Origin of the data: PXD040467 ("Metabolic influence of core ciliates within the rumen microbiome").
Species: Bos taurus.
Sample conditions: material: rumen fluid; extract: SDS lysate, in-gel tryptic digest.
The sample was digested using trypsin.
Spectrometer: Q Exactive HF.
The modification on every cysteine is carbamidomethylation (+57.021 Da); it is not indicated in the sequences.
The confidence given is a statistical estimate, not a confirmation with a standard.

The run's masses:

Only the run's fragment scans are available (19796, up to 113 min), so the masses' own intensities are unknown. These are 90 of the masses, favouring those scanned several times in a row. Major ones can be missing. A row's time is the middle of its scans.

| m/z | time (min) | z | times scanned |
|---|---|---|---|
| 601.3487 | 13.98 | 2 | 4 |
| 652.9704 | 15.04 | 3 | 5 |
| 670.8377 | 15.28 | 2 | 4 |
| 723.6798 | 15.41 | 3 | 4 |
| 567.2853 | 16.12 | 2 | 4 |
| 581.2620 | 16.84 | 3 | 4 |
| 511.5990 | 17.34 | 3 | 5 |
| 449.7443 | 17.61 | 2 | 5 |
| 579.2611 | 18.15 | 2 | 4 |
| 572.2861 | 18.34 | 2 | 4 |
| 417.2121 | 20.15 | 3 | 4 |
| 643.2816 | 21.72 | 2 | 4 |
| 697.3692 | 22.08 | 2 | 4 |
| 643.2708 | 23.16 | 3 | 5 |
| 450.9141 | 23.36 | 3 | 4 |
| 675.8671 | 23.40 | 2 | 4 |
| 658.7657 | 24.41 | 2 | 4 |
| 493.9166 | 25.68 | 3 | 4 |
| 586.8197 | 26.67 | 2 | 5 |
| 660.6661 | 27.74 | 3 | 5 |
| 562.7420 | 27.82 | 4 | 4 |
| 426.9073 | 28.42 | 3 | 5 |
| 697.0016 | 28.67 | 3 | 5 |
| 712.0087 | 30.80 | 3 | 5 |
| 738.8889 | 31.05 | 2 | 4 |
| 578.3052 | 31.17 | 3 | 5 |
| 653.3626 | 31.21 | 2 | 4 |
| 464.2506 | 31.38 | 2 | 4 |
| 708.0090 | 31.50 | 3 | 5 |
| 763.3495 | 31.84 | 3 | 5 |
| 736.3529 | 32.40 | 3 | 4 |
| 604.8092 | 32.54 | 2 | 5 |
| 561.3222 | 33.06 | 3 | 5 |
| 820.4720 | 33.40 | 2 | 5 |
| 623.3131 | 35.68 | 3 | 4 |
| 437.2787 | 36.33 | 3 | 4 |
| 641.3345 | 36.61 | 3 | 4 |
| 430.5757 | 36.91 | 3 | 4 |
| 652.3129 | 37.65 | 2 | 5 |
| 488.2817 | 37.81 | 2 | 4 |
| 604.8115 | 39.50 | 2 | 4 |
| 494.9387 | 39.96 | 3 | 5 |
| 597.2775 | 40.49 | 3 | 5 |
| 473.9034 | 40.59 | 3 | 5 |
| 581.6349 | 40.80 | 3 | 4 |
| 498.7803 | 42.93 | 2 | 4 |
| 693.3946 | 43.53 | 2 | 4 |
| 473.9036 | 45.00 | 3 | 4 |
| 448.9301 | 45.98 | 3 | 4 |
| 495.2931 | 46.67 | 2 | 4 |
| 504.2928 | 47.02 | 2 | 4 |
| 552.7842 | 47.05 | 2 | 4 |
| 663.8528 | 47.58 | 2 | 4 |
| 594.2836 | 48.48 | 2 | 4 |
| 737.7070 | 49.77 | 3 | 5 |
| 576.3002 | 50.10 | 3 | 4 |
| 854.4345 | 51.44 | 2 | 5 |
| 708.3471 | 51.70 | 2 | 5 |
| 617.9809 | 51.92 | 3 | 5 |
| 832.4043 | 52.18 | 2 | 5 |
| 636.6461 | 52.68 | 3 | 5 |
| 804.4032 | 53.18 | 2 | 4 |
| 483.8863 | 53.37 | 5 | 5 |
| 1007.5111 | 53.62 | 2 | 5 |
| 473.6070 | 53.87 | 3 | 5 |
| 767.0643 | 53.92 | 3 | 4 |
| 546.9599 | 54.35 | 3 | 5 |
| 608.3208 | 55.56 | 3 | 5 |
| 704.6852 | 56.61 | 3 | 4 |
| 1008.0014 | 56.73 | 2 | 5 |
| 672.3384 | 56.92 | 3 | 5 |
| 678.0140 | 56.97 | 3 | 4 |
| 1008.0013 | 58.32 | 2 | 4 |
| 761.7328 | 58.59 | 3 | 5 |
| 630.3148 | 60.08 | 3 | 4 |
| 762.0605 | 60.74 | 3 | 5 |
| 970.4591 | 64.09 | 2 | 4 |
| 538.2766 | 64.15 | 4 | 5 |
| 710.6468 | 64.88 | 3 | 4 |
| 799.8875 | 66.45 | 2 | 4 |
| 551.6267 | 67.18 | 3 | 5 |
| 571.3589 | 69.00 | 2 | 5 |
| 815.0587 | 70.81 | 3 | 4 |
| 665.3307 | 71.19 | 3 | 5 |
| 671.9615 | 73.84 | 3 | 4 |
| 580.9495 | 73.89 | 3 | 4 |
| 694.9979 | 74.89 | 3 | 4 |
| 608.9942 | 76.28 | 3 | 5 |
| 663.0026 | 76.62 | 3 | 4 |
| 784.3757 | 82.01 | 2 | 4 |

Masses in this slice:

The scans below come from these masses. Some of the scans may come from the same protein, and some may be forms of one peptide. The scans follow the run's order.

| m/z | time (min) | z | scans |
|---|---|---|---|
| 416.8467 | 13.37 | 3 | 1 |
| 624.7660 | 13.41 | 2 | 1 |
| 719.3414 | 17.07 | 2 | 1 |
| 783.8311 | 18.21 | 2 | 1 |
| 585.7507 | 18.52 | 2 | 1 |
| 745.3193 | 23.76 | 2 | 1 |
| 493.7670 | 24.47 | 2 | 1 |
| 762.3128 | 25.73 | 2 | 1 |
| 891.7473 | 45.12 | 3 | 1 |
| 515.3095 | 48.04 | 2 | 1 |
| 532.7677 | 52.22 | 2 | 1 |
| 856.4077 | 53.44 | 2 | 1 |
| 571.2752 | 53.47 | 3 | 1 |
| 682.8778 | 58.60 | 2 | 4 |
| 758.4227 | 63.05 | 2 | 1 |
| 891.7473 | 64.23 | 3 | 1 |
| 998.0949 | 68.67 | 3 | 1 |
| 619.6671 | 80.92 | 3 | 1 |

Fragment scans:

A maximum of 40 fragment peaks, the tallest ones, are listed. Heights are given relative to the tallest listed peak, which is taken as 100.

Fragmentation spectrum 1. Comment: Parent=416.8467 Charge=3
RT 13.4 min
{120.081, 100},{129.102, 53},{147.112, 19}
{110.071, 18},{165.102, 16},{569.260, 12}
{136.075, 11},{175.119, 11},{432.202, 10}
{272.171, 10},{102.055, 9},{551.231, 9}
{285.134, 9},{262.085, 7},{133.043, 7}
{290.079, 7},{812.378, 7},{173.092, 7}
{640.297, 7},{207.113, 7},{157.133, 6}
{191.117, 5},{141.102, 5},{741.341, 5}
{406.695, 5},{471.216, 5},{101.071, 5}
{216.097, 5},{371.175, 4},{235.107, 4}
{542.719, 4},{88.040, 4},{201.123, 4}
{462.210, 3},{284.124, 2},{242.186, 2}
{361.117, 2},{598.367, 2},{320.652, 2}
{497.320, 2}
Possible identities:
1. FCEATAHCPR	0.99
From: Mucin-5B (MUC5B, F2FB42)
Marked peaks: 102.055 is imm(E), 110.071 is imm(H), 120.081 is imm(F), 133.043 is imm(C(cam)), 173.092 is int. AT, 175.119 is y1, 262.085 is int. CE-CO, 272.171 is y2, 285.134 is y4++, 290.079 is int. CE, 320.652 is y5++, 361.117 is int. CEA, 371.175 is y6++, 406.695 is y7++, 432.202 is y3, 462.210 is y8-H2O++, 471.216 is y8++, 542.719 is y9-NH3++, 551.231 is y9++, 569.260 is y4, 640.297 is y5, 741.341 is y6, 812.378 is y7

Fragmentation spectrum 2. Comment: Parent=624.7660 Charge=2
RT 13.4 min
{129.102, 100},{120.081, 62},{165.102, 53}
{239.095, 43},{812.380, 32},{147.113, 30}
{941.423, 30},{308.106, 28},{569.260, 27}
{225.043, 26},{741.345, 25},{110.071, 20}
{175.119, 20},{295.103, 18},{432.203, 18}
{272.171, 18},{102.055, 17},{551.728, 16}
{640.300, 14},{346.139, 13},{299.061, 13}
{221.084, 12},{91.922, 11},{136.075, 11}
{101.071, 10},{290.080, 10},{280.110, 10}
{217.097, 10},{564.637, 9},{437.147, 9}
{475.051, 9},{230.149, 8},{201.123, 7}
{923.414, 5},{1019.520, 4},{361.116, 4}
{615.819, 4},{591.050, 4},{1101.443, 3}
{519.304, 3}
Same neutral mass as scan 1, at another charge and at about the same time. Shared peaks include scan 1's y1, y2, y3, y4, y5, y6 and y7.
Possible identities:
1. FCEATAHCPR	0.99
From: Mucin-5B (MUC5B, F2FB42)
Marked peaks: 102.055 is imm(E), 110.071 is imm(H), 120.081 is imm(F), 175.119 is y1, 272.171 is y2, 280.110 is a2, 290.080 is int. CE, 308.106 is b2, 361.116 is int. CEA, 432.203 is y3, 437.147 is b3, 569.260 is y4, 640.300 is y5, 741.345 is y6, 812.380 is y7, 923.414 is y8-H2O, 941.423 is y8

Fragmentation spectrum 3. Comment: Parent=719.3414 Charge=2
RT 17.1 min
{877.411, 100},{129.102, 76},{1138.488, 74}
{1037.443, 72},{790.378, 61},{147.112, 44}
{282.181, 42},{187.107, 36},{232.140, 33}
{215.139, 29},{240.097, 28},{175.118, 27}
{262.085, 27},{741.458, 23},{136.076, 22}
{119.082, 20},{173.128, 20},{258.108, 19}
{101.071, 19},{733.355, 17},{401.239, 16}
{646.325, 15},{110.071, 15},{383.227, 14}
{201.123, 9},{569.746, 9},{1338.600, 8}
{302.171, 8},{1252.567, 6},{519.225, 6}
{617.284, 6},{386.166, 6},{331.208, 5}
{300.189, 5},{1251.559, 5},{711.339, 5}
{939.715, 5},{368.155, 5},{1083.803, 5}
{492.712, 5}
Possible identities:
1. VSITCSGSSNNVGR	0.75
Marked peaks: 173.128 is int. SI-CO, 175.118 is y1, 187.107 is b2, 201.123 is int. SI, 215.139 is int. IT, 232.140 is y2, 262.085 is int. TC, 282.181 is b3-H2O, 300.189 is b3, 302.171 is int. SIT, 331.208 is y3, 383.227 is b4-H2O, 401.239 is b4, 519.225 is y10++, 569.746 is y11++, 617.284 is y12-H2O++, 646.325 is y6, 733.355 is y7, 790.378 is y8, 877.411 is y9, 1037.443 is y10, 1138.488 is y11, 1338.600 is y13

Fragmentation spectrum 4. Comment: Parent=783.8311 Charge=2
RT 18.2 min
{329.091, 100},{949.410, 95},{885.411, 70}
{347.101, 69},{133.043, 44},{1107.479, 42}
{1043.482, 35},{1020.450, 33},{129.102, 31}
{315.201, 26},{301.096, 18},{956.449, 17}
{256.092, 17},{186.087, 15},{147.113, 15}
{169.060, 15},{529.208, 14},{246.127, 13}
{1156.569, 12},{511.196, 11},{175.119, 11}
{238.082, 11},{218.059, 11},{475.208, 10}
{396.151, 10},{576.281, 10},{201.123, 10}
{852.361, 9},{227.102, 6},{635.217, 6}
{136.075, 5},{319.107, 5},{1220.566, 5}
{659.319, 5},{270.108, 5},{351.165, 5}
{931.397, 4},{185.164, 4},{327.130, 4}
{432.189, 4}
Possible identities:
1. EGCLSAPEM[+15.9949]TCPAK	0.99
From: CD177 molecule (CD177, E1BF48)
Marked peaks: 129.102 is y1-H2O, 133.043 is imm(C(cam)), 147.113 is y1, 169.060 is b2-H2O, 201.123 is y2-NH3, 218.059 is int. GC, 227.102 is int. PE, 315.201 is y3, 319.107 is a3, 329.091 is b3-H2O, 347.101 is b3, 432.189 is int. CLSA, 475.208 is y8++, 529.208 is b5-H2O, 576.281 is y5, 635.217 is int. PEM[+15.9949]TC, 659.319 is y6-CH4SO, 852.361 is y7, 885.411 is y8-CH4SO, 931.397 is y8-H2O, 949.410 is y8, 956.449 is y9-CH4SO, 1020.450 is y9, 1043.482 is y10-CH4SO, 1107.479 is y10, 1156.569 is y11-CH4SO, 1220.566 is y11

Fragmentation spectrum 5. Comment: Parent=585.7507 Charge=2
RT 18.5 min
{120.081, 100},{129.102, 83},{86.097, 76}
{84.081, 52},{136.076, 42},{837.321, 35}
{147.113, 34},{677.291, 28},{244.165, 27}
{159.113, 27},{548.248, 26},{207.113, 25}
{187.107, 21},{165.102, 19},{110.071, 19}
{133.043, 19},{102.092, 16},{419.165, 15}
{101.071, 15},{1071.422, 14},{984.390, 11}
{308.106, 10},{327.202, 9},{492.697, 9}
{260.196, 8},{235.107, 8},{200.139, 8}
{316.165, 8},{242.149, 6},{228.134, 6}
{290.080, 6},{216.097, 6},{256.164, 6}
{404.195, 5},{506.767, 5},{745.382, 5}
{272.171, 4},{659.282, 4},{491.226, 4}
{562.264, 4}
Possible identities:
1. VSFCEGSCPK	0.99
From: Mucin-5B (MUC5B, F2FB42)
Marked peaks: 84.081 is imm(K-NH3), 120.081 is imm(F), 129.102 is y1-H2O, 133.043 is imm(C(cam)), 147.113 is y1, 159.113 is a2, 187.107 is b2, 207.113 is int. SF-CO, 235.107 is int. SF, 244.165 is y2, 290.080 is int. CE, 308.106 is int. FC, 316.165 is b3-H2O, 404.195 is y3, 419.165 is y7++, 491.226 is y4, 492.697 is y8++, 548.248 is y5, 659.282 is y6-H2O, 677.291 is y6, 837.321 is y7, 984.390 is y8, 1071.422 is y9

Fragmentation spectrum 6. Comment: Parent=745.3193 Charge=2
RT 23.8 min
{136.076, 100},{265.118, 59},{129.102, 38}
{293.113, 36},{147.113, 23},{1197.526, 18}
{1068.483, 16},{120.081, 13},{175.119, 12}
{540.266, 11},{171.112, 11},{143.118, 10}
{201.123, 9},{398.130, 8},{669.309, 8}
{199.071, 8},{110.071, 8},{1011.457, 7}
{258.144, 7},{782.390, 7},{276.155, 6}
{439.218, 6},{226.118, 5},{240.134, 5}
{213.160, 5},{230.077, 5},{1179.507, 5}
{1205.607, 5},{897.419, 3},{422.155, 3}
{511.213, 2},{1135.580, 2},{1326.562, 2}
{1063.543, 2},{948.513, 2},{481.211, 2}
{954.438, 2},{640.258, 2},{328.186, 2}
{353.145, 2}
Possible identities:
1. YEEGGGDLETYEK	0.99
From: Mucin-5B (MUC5B, F2FB42)
Marked peaks: 129.102 is y1-H2O, 136.076 is imm(Y), 147.113 is y1, 230.077 is int. GGD, 258.144 is y2-H2O, 265.118 is a2, 276.155 is y2, 293.113 is b2, 422.155 is b3, 439.218 is y3, 540.266 is y4, 669.309 is y5, 782.390 is y6, 897.419 is y7, 954.438 is y8, 1011.457 is y9, 1068.483 is y10, 1179.507 is y11-H2O, 1197.526 is y11, 1326.562 is y12

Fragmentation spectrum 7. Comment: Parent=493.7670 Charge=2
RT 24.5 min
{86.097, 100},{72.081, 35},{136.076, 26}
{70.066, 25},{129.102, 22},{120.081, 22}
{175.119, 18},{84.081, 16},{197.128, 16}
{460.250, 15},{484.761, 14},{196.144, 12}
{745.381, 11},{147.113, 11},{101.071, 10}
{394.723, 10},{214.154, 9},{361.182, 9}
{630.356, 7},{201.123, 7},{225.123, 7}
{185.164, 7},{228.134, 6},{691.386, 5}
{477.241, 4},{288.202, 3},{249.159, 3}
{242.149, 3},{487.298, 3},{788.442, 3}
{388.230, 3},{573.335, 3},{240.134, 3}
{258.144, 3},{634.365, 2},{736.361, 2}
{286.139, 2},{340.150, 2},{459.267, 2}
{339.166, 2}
Possible identities:
1. QLDGIVGER	0.99
From: Keratin, type II cytoskeletal 5 (KRT5, Q5XQN5) (or a close relative)
Marked peaks: 72.081 is imm(V), 86.097 is imm(L/I), 101.071 is a1, 175.119 is y1, 214.154 is a2, 225.123 is b2-NH3, 242.149 is b2, 286.139 is int. LDG, 339.166 is b3-H2O, 340.150 is b3-NH3, 361.182 is y3, 460.250 is y4, 484.761 is precursor-H2O++, 573.335 is y5, 630.356 is y6, 745.381 is y7

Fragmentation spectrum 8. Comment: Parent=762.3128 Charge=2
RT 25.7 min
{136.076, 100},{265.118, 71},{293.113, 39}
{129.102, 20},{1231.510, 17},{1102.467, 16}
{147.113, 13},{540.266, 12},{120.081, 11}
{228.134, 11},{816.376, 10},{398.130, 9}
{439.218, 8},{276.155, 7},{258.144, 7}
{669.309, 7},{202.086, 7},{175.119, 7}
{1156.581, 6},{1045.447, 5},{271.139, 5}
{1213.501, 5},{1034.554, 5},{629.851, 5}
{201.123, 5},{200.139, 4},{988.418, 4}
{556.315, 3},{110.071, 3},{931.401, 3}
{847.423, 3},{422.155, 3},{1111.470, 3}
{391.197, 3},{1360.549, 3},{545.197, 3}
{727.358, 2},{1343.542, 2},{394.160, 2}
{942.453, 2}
Possible identities:
1. YEEGGGDFETYEK	0.99
From: Mucin-5B (MUC5B, F2FB42)
Marked peaks: 120.081 is imm(F), 129.102 is y1-H2O, 136.076 is imm(Y), 147.113 is y1, 258.144 is y2-H2O, 265.118 is a2, 276.155 is y2, 293.113 is b2, 394.160 is a3, 422.155 is b3, 439.218 is y3, 540.266 is y4, 669.309 is y5, 816.376 is y6, 931.401 is y7, 988.418 is y8, 1045.447 is y9, 1102.467 is y10, 1213.501 is y11-H2O, 1231.510 is y11, 1360.549 is y12

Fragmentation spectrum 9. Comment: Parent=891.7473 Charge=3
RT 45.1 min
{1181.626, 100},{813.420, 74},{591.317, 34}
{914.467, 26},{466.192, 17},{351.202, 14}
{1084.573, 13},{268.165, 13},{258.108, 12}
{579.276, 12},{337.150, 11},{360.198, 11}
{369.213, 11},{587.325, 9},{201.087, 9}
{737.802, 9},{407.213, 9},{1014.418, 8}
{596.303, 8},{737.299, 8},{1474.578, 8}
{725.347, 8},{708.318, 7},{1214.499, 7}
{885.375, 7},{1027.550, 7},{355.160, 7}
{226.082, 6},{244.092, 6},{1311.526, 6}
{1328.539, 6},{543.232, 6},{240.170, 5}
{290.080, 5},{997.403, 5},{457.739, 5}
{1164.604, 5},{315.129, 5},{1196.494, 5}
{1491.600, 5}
Possible identities:
1. QPQEIECEAENYPGLTPEQVGQR at M+1	0.99
From: Mucin-5B (MUC5B, F2FB42)
Marked peaks: 201.087 is int. EA, 226.082 is int. EN-H2O, 244.092 is int. EN, 258.108 is int. QE, 268.165 is int. PGL, 290.080 is int. EC, 315.129 is int. AEN, 337.150 is b3-NH3, 355.160 is int. PQE, 360.198 is y3, 369.213 is int. PGLT, 407.213 is y7++, 457.739 is y8++, 466.192 is b4-NH3, 579.276 is b5-NH3, 587.325 is y5, 591.317 is y11++, 596.303 is b5, 708.318 is b6-NH3, 725.347 is b6, 813.420 is y7, 885.375 is b7, 914.467 is y8, 1014.418 is b8, 1027.550 is y9, 1084.573 is y10, 1164.604 is y11-NH3, 1181.626 is y11, 1196.494 is b10-H2O, 1214.499 is b10, 1328.539 is b11, 1474.578 is b12-NH3, 1491.600 is b12

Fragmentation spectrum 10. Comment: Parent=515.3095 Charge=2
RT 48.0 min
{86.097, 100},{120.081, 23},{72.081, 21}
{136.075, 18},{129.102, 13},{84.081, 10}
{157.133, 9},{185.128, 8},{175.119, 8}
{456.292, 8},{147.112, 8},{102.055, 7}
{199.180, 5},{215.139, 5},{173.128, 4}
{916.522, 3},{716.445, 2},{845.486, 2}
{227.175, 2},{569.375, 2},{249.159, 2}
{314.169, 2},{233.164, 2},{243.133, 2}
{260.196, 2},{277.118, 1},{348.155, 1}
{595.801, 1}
Possible identities: no confident match

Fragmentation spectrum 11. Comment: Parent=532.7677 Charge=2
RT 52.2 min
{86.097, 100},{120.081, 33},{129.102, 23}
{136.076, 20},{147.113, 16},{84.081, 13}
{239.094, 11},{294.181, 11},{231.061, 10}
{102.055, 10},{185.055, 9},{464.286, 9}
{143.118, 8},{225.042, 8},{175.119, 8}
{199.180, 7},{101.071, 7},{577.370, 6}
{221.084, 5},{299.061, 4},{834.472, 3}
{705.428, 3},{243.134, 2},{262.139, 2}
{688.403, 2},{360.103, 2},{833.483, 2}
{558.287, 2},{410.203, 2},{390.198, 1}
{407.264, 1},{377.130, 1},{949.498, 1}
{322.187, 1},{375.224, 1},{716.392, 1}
Possible identities:
1. N[+0.9840]DEQLGLFK	0.99
From: Mucin-5B (MUC5B, F2FB42)
Marked peaks: 84.081 is imm(K-NH3), 86.097 is imm(L/I), 101.071 is imm(Q), 102.055 is imm(E), 120.081 is imm(F), 129.102 is y1-H2O, 147.113 is y1, 231.061 is b2, 294.181 is y2, 360.103 is b3, 407.264 is y3, 464.286 is y4, 577.370 is y5, 688.403 is y6-NH3, 705.428 is y6, 834.472 is y7, 949.498 is y8

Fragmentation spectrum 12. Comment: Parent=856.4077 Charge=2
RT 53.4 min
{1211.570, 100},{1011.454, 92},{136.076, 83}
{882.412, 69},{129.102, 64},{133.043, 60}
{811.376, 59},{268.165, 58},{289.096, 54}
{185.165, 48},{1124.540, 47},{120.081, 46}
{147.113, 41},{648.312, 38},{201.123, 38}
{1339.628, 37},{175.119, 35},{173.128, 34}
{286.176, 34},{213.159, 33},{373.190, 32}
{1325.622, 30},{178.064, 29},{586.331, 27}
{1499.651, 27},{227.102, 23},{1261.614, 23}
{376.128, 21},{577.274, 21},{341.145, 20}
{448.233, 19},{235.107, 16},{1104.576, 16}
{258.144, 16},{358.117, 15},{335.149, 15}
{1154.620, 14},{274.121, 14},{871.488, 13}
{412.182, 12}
Possible identities:
1. VLCQSLEAYAELCR	0.99
From: Mucin-5B (MUC5B, F2FB42)
Marked peaks: 133.043 is imm(C(cam)), 136.076 is imm(Y), 173.128 is int. SL-CO, 175.119 is y1, 185.165 is a2, 201.123 is int. SL, 213.159 is b2, 235.107 is int. AY, 274.121 is int. LC, 289.096 is int. CQ, 335.149 is y2, 358.117 is int. CQS-H2O, 373.190 is b3, 376.128 is int. CQS, 448.233 is y3, 577.274 is y4, 648.312 is y5, 811.376 is y6, 882.412 is y7, 1011.454 is y8, 1124.540 is y9, 1211.570 is y10, 1339.628 is y11, 1499.651 is y12

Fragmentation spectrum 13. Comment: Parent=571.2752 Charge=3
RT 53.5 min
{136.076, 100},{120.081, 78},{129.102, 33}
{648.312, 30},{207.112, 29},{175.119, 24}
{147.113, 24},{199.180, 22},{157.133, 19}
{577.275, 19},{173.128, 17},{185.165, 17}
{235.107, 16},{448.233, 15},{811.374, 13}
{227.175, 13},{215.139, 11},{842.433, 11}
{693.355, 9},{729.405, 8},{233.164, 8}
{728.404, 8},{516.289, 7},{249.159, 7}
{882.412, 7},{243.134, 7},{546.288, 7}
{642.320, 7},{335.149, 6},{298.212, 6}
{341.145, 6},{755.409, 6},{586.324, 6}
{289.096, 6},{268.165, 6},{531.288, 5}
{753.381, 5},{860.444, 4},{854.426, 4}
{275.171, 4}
The same neutral mass as scan 12, in a different charge state and at about the same time. The peaks in common include that scan's y1, y2, y3, y4, y5, y6 and y7.
Possible identities:
1. VLCQSLEAYAELCR	0.99
From: Mucin-5B (MUC5B, F2FB42)
Marked peaks: 136.076 is imm(Y), 175.119 is y1, 185.165 is a2, 335.149 is y2, 448.233 is y3, 577.275 is y4, 648.312 is y5, 811.374 is y6, 882.412 is y7

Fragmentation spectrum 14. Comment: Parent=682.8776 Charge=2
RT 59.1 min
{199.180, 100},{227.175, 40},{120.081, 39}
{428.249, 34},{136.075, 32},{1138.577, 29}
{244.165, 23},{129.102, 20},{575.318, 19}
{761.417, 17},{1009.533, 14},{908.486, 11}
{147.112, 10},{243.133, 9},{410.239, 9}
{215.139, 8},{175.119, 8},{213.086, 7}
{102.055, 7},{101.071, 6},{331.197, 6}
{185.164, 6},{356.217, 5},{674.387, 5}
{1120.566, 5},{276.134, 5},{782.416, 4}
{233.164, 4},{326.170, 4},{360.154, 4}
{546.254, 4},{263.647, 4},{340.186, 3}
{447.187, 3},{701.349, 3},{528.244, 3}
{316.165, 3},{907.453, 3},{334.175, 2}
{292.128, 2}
Possible identities: none found

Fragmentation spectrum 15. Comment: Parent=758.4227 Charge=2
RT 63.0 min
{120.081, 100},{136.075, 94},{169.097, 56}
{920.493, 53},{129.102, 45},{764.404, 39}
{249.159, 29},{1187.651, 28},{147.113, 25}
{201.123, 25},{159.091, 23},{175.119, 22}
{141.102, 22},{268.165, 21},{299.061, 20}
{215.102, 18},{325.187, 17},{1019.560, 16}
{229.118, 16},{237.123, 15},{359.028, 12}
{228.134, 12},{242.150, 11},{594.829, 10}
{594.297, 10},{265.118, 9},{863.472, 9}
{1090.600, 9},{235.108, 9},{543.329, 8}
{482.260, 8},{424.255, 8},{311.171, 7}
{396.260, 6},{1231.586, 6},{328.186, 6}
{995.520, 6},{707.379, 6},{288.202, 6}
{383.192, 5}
Possible identities:
1. VDIPAVGVGITFNGR at M+1	0.99
From: Mucin-5B (MUC5B, F2FB42)
Marked peaks: 120.081 is imm(F), 175.119 is y1, 215.102 is b2, 228.134 is int. AVG, 268.165 is int. PAV, 325.187 is int. PAVG, 328.186 is b3, 424.255 is int. PAVGV, 594.297 is y5, 707.379 is y6, 764.404 is y7, 863.472 is y8, 920.493 is y9, 1019.560 is y10, 1090.600 is y11, 1187.651 is y12

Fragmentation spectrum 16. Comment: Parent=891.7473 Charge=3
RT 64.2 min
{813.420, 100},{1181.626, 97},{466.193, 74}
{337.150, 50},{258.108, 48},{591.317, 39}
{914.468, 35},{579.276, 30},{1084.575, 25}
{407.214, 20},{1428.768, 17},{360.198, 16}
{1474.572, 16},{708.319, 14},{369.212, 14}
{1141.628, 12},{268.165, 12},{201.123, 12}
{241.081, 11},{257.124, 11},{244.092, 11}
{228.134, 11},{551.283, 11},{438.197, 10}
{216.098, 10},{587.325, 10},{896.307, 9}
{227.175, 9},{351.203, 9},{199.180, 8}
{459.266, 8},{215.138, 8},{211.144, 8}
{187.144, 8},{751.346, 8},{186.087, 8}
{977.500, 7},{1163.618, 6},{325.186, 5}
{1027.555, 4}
Possible identities:
1. QPQEIECEAENYPGLTPEQVGQR at M+1	0.65
2. Q[+0.9840]PQEIECEAENYPGLTPEQVGQR	0.20
From: Mucin-5B (MUC5B, F2FB42)
Marked peaks for the first candidate: 186.087 is int. GQ, 187.144 is int. LT-CO, 215.138 is int. LT, 216.098 is int. EN-CO, 228.134 is int. QV, 244.092 is int. EN, 258.108 is int. QE, 268.165 is int. PGL, 337.150 is b3-NH3, 360.198 is y3, 369.212 is int. PGLT, 407.214 is y7++, 459.266 is y4, 466.193 is b4-NH3, 579.276 is b5-NH3, 587.325 is y5, 591.317 is y11++, 708.319 is b6-NH3, 813.420 is y7, 914.468 is y8, 1027.555 is y9, 1084.575 is y10, 1163.618 is y11-H2O, 1181.626 is y11, 1474.572 is b12-NH3

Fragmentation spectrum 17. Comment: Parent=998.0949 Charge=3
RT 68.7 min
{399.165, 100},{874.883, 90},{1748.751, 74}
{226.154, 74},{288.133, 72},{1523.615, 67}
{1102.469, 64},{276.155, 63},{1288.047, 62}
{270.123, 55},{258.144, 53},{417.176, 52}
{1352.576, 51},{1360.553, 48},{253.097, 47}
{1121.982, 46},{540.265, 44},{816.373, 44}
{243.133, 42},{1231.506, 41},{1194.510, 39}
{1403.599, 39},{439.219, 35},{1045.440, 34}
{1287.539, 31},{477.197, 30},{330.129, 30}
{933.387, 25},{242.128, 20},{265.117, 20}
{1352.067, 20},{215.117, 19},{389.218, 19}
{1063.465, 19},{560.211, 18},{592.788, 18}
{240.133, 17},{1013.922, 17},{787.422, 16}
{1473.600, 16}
Possible identities:
1. WTEWFDVDYPKYEEGGGDFETYEK at M+2	0.99
From: Mucin-5B (MUC5B, F2FB42)
Marked peaks: 226.154 is int. PK, 258.144 is y2-H2O, 265.117 is int. TY, 270.123 is b2-H2O, 276.155 is y2, 288.133 is b2, 330.129 is int. DVD, 389.218 is int. YPK, 399.165 is b3-H2O, 417.176 is b3, 439.219 is y3, 477.197 is int. FDVD, 540.265 is y4, 816.373 is y6, 874.883 is y15++, 1013.922 is y17++, 1045.440 is y9, 1063.465 is y18++, 1102.469 is y10, 1194.510 is y20++, 1231.506 is y11, 1287.539 is y21++, 1288.047 is y21++ 13C, 1352.067 is y22++, 1352.576 is y22++ 13C, 1360.553 is y12, 1523.615 is y13, 1748.751 is y15

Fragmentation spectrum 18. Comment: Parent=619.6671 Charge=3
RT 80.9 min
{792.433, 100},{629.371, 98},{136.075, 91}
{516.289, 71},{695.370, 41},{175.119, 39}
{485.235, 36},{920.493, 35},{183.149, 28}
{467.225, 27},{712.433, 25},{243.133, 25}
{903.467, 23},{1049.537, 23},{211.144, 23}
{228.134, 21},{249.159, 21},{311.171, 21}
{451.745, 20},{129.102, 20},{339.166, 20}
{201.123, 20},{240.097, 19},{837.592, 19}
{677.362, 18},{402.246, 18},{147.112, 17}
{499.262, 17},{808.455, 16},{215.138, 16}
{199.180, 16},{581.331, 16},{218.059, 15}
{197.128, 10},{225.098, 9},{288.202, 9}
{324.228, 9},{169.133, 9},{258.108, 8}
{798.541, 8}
Possible identities:
1. QNLEPLLEQYINNLR	0.99
From: Keratin, type II cytoskeletal 5 (KRT5, Q5XQN5) (or a close relative)
Marked peaks: 136.075 is imm(Y), 175.119 is y1, 183.149 is int. PL-CO, 211.144 is int. PL, 215.138 is int. LE-CO, 225.098 is b2-H2O, 228.134 is int. NL, 240.097 is int. EQ-H2O, 243.133 is int. LE, 258.108 is int. EQ, 288.202 is y2, 324.228 is int. PLL, 339.166 is b3-NH3, 402.246 is y3, 467.225 is b4-H2O, 485.235 is b4, 499.262 is y4-NH3, 516.289 is y4, 581.331 is int. PLLEQ, 629.371 is y5, 677.362 is b6-H2O, 695.370 is b6, 792.433 is y6, 808.455 is b7, 903.467 is y7-NH3, 920.493 is y7, 1049.537 is y8

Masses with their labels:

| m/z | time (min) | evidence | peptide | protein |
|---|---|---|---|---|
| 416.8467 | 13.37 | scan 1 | FCEATAHCPR | MUC5B |
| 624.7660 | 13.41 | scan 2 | FCEATAHCPR | MUC5B |
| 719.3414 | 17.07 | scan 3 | VSITCSGSSNNVGR (uncertain) | - |
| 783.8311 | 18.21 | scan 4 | EGCLSAPEM[+15.9949]TCPAK | CD177 |
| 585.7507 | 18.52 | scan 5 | VSFCEGSCPK | MUC5B |
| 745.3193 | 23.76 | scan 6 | YEEGGGDLETYEK | MUC5B |
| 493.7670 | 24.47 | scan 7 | QLDGIVGER | KRT5 (or a close relative) |
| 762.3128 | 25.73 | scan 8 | YEEGGGDFETYEK | MUC5B |
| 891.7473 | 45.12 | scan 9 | QPQEIECEAENYPGLTPEQVGQR at M+1 | MUC5B |
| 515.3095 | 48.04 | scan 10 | unlabelled | - |
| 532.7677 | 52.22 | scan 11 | N[+0.9840]DEQLGLFK | MUC5B |
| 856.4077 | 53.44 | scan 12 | VLCQSLEAYAELCR | MUC5B |
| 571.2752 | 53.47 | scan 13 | VLCQSLEAYAELCR | MUC5B |
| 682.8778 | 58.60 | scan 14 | unlabelled | - |
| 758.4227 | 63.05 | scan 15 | VDIPAVGVGITFNGR at M+1 | MUC5B |
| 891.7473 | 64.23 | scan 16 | QPQEIECEAENYPGLTPEQVGQR at M+1 (uncertain) | MUC5B |
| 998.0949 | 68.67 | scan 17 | WTEWFDVDYPKYEEGGGDFETYEK at M+2 | MUC5B |
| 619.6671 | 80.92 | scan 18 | QNLEPLLEQYINNLR | KRT5 (or a close relative) |

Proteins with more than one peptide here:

- Scans 1, 2, 5, 6, 8, 9, 11, 12, 13, 15, 16 and 17: 9 peptides of Mucin-5B (MUC5B, F2FB42). These scans cover residues 1326-1338, 1384-1392, 1594-1617, 1628-1650, 6030-6039, 6094-6108, 6235-6248 and 6566-6575 of its 6724 residues.
- Scans 7 and 18: 2 peptides of Keratin, type II cytoskeletal 5 (KRT5, Q5XQN5). These scans cover residues 214-228 and 230-238 of its 601 residues.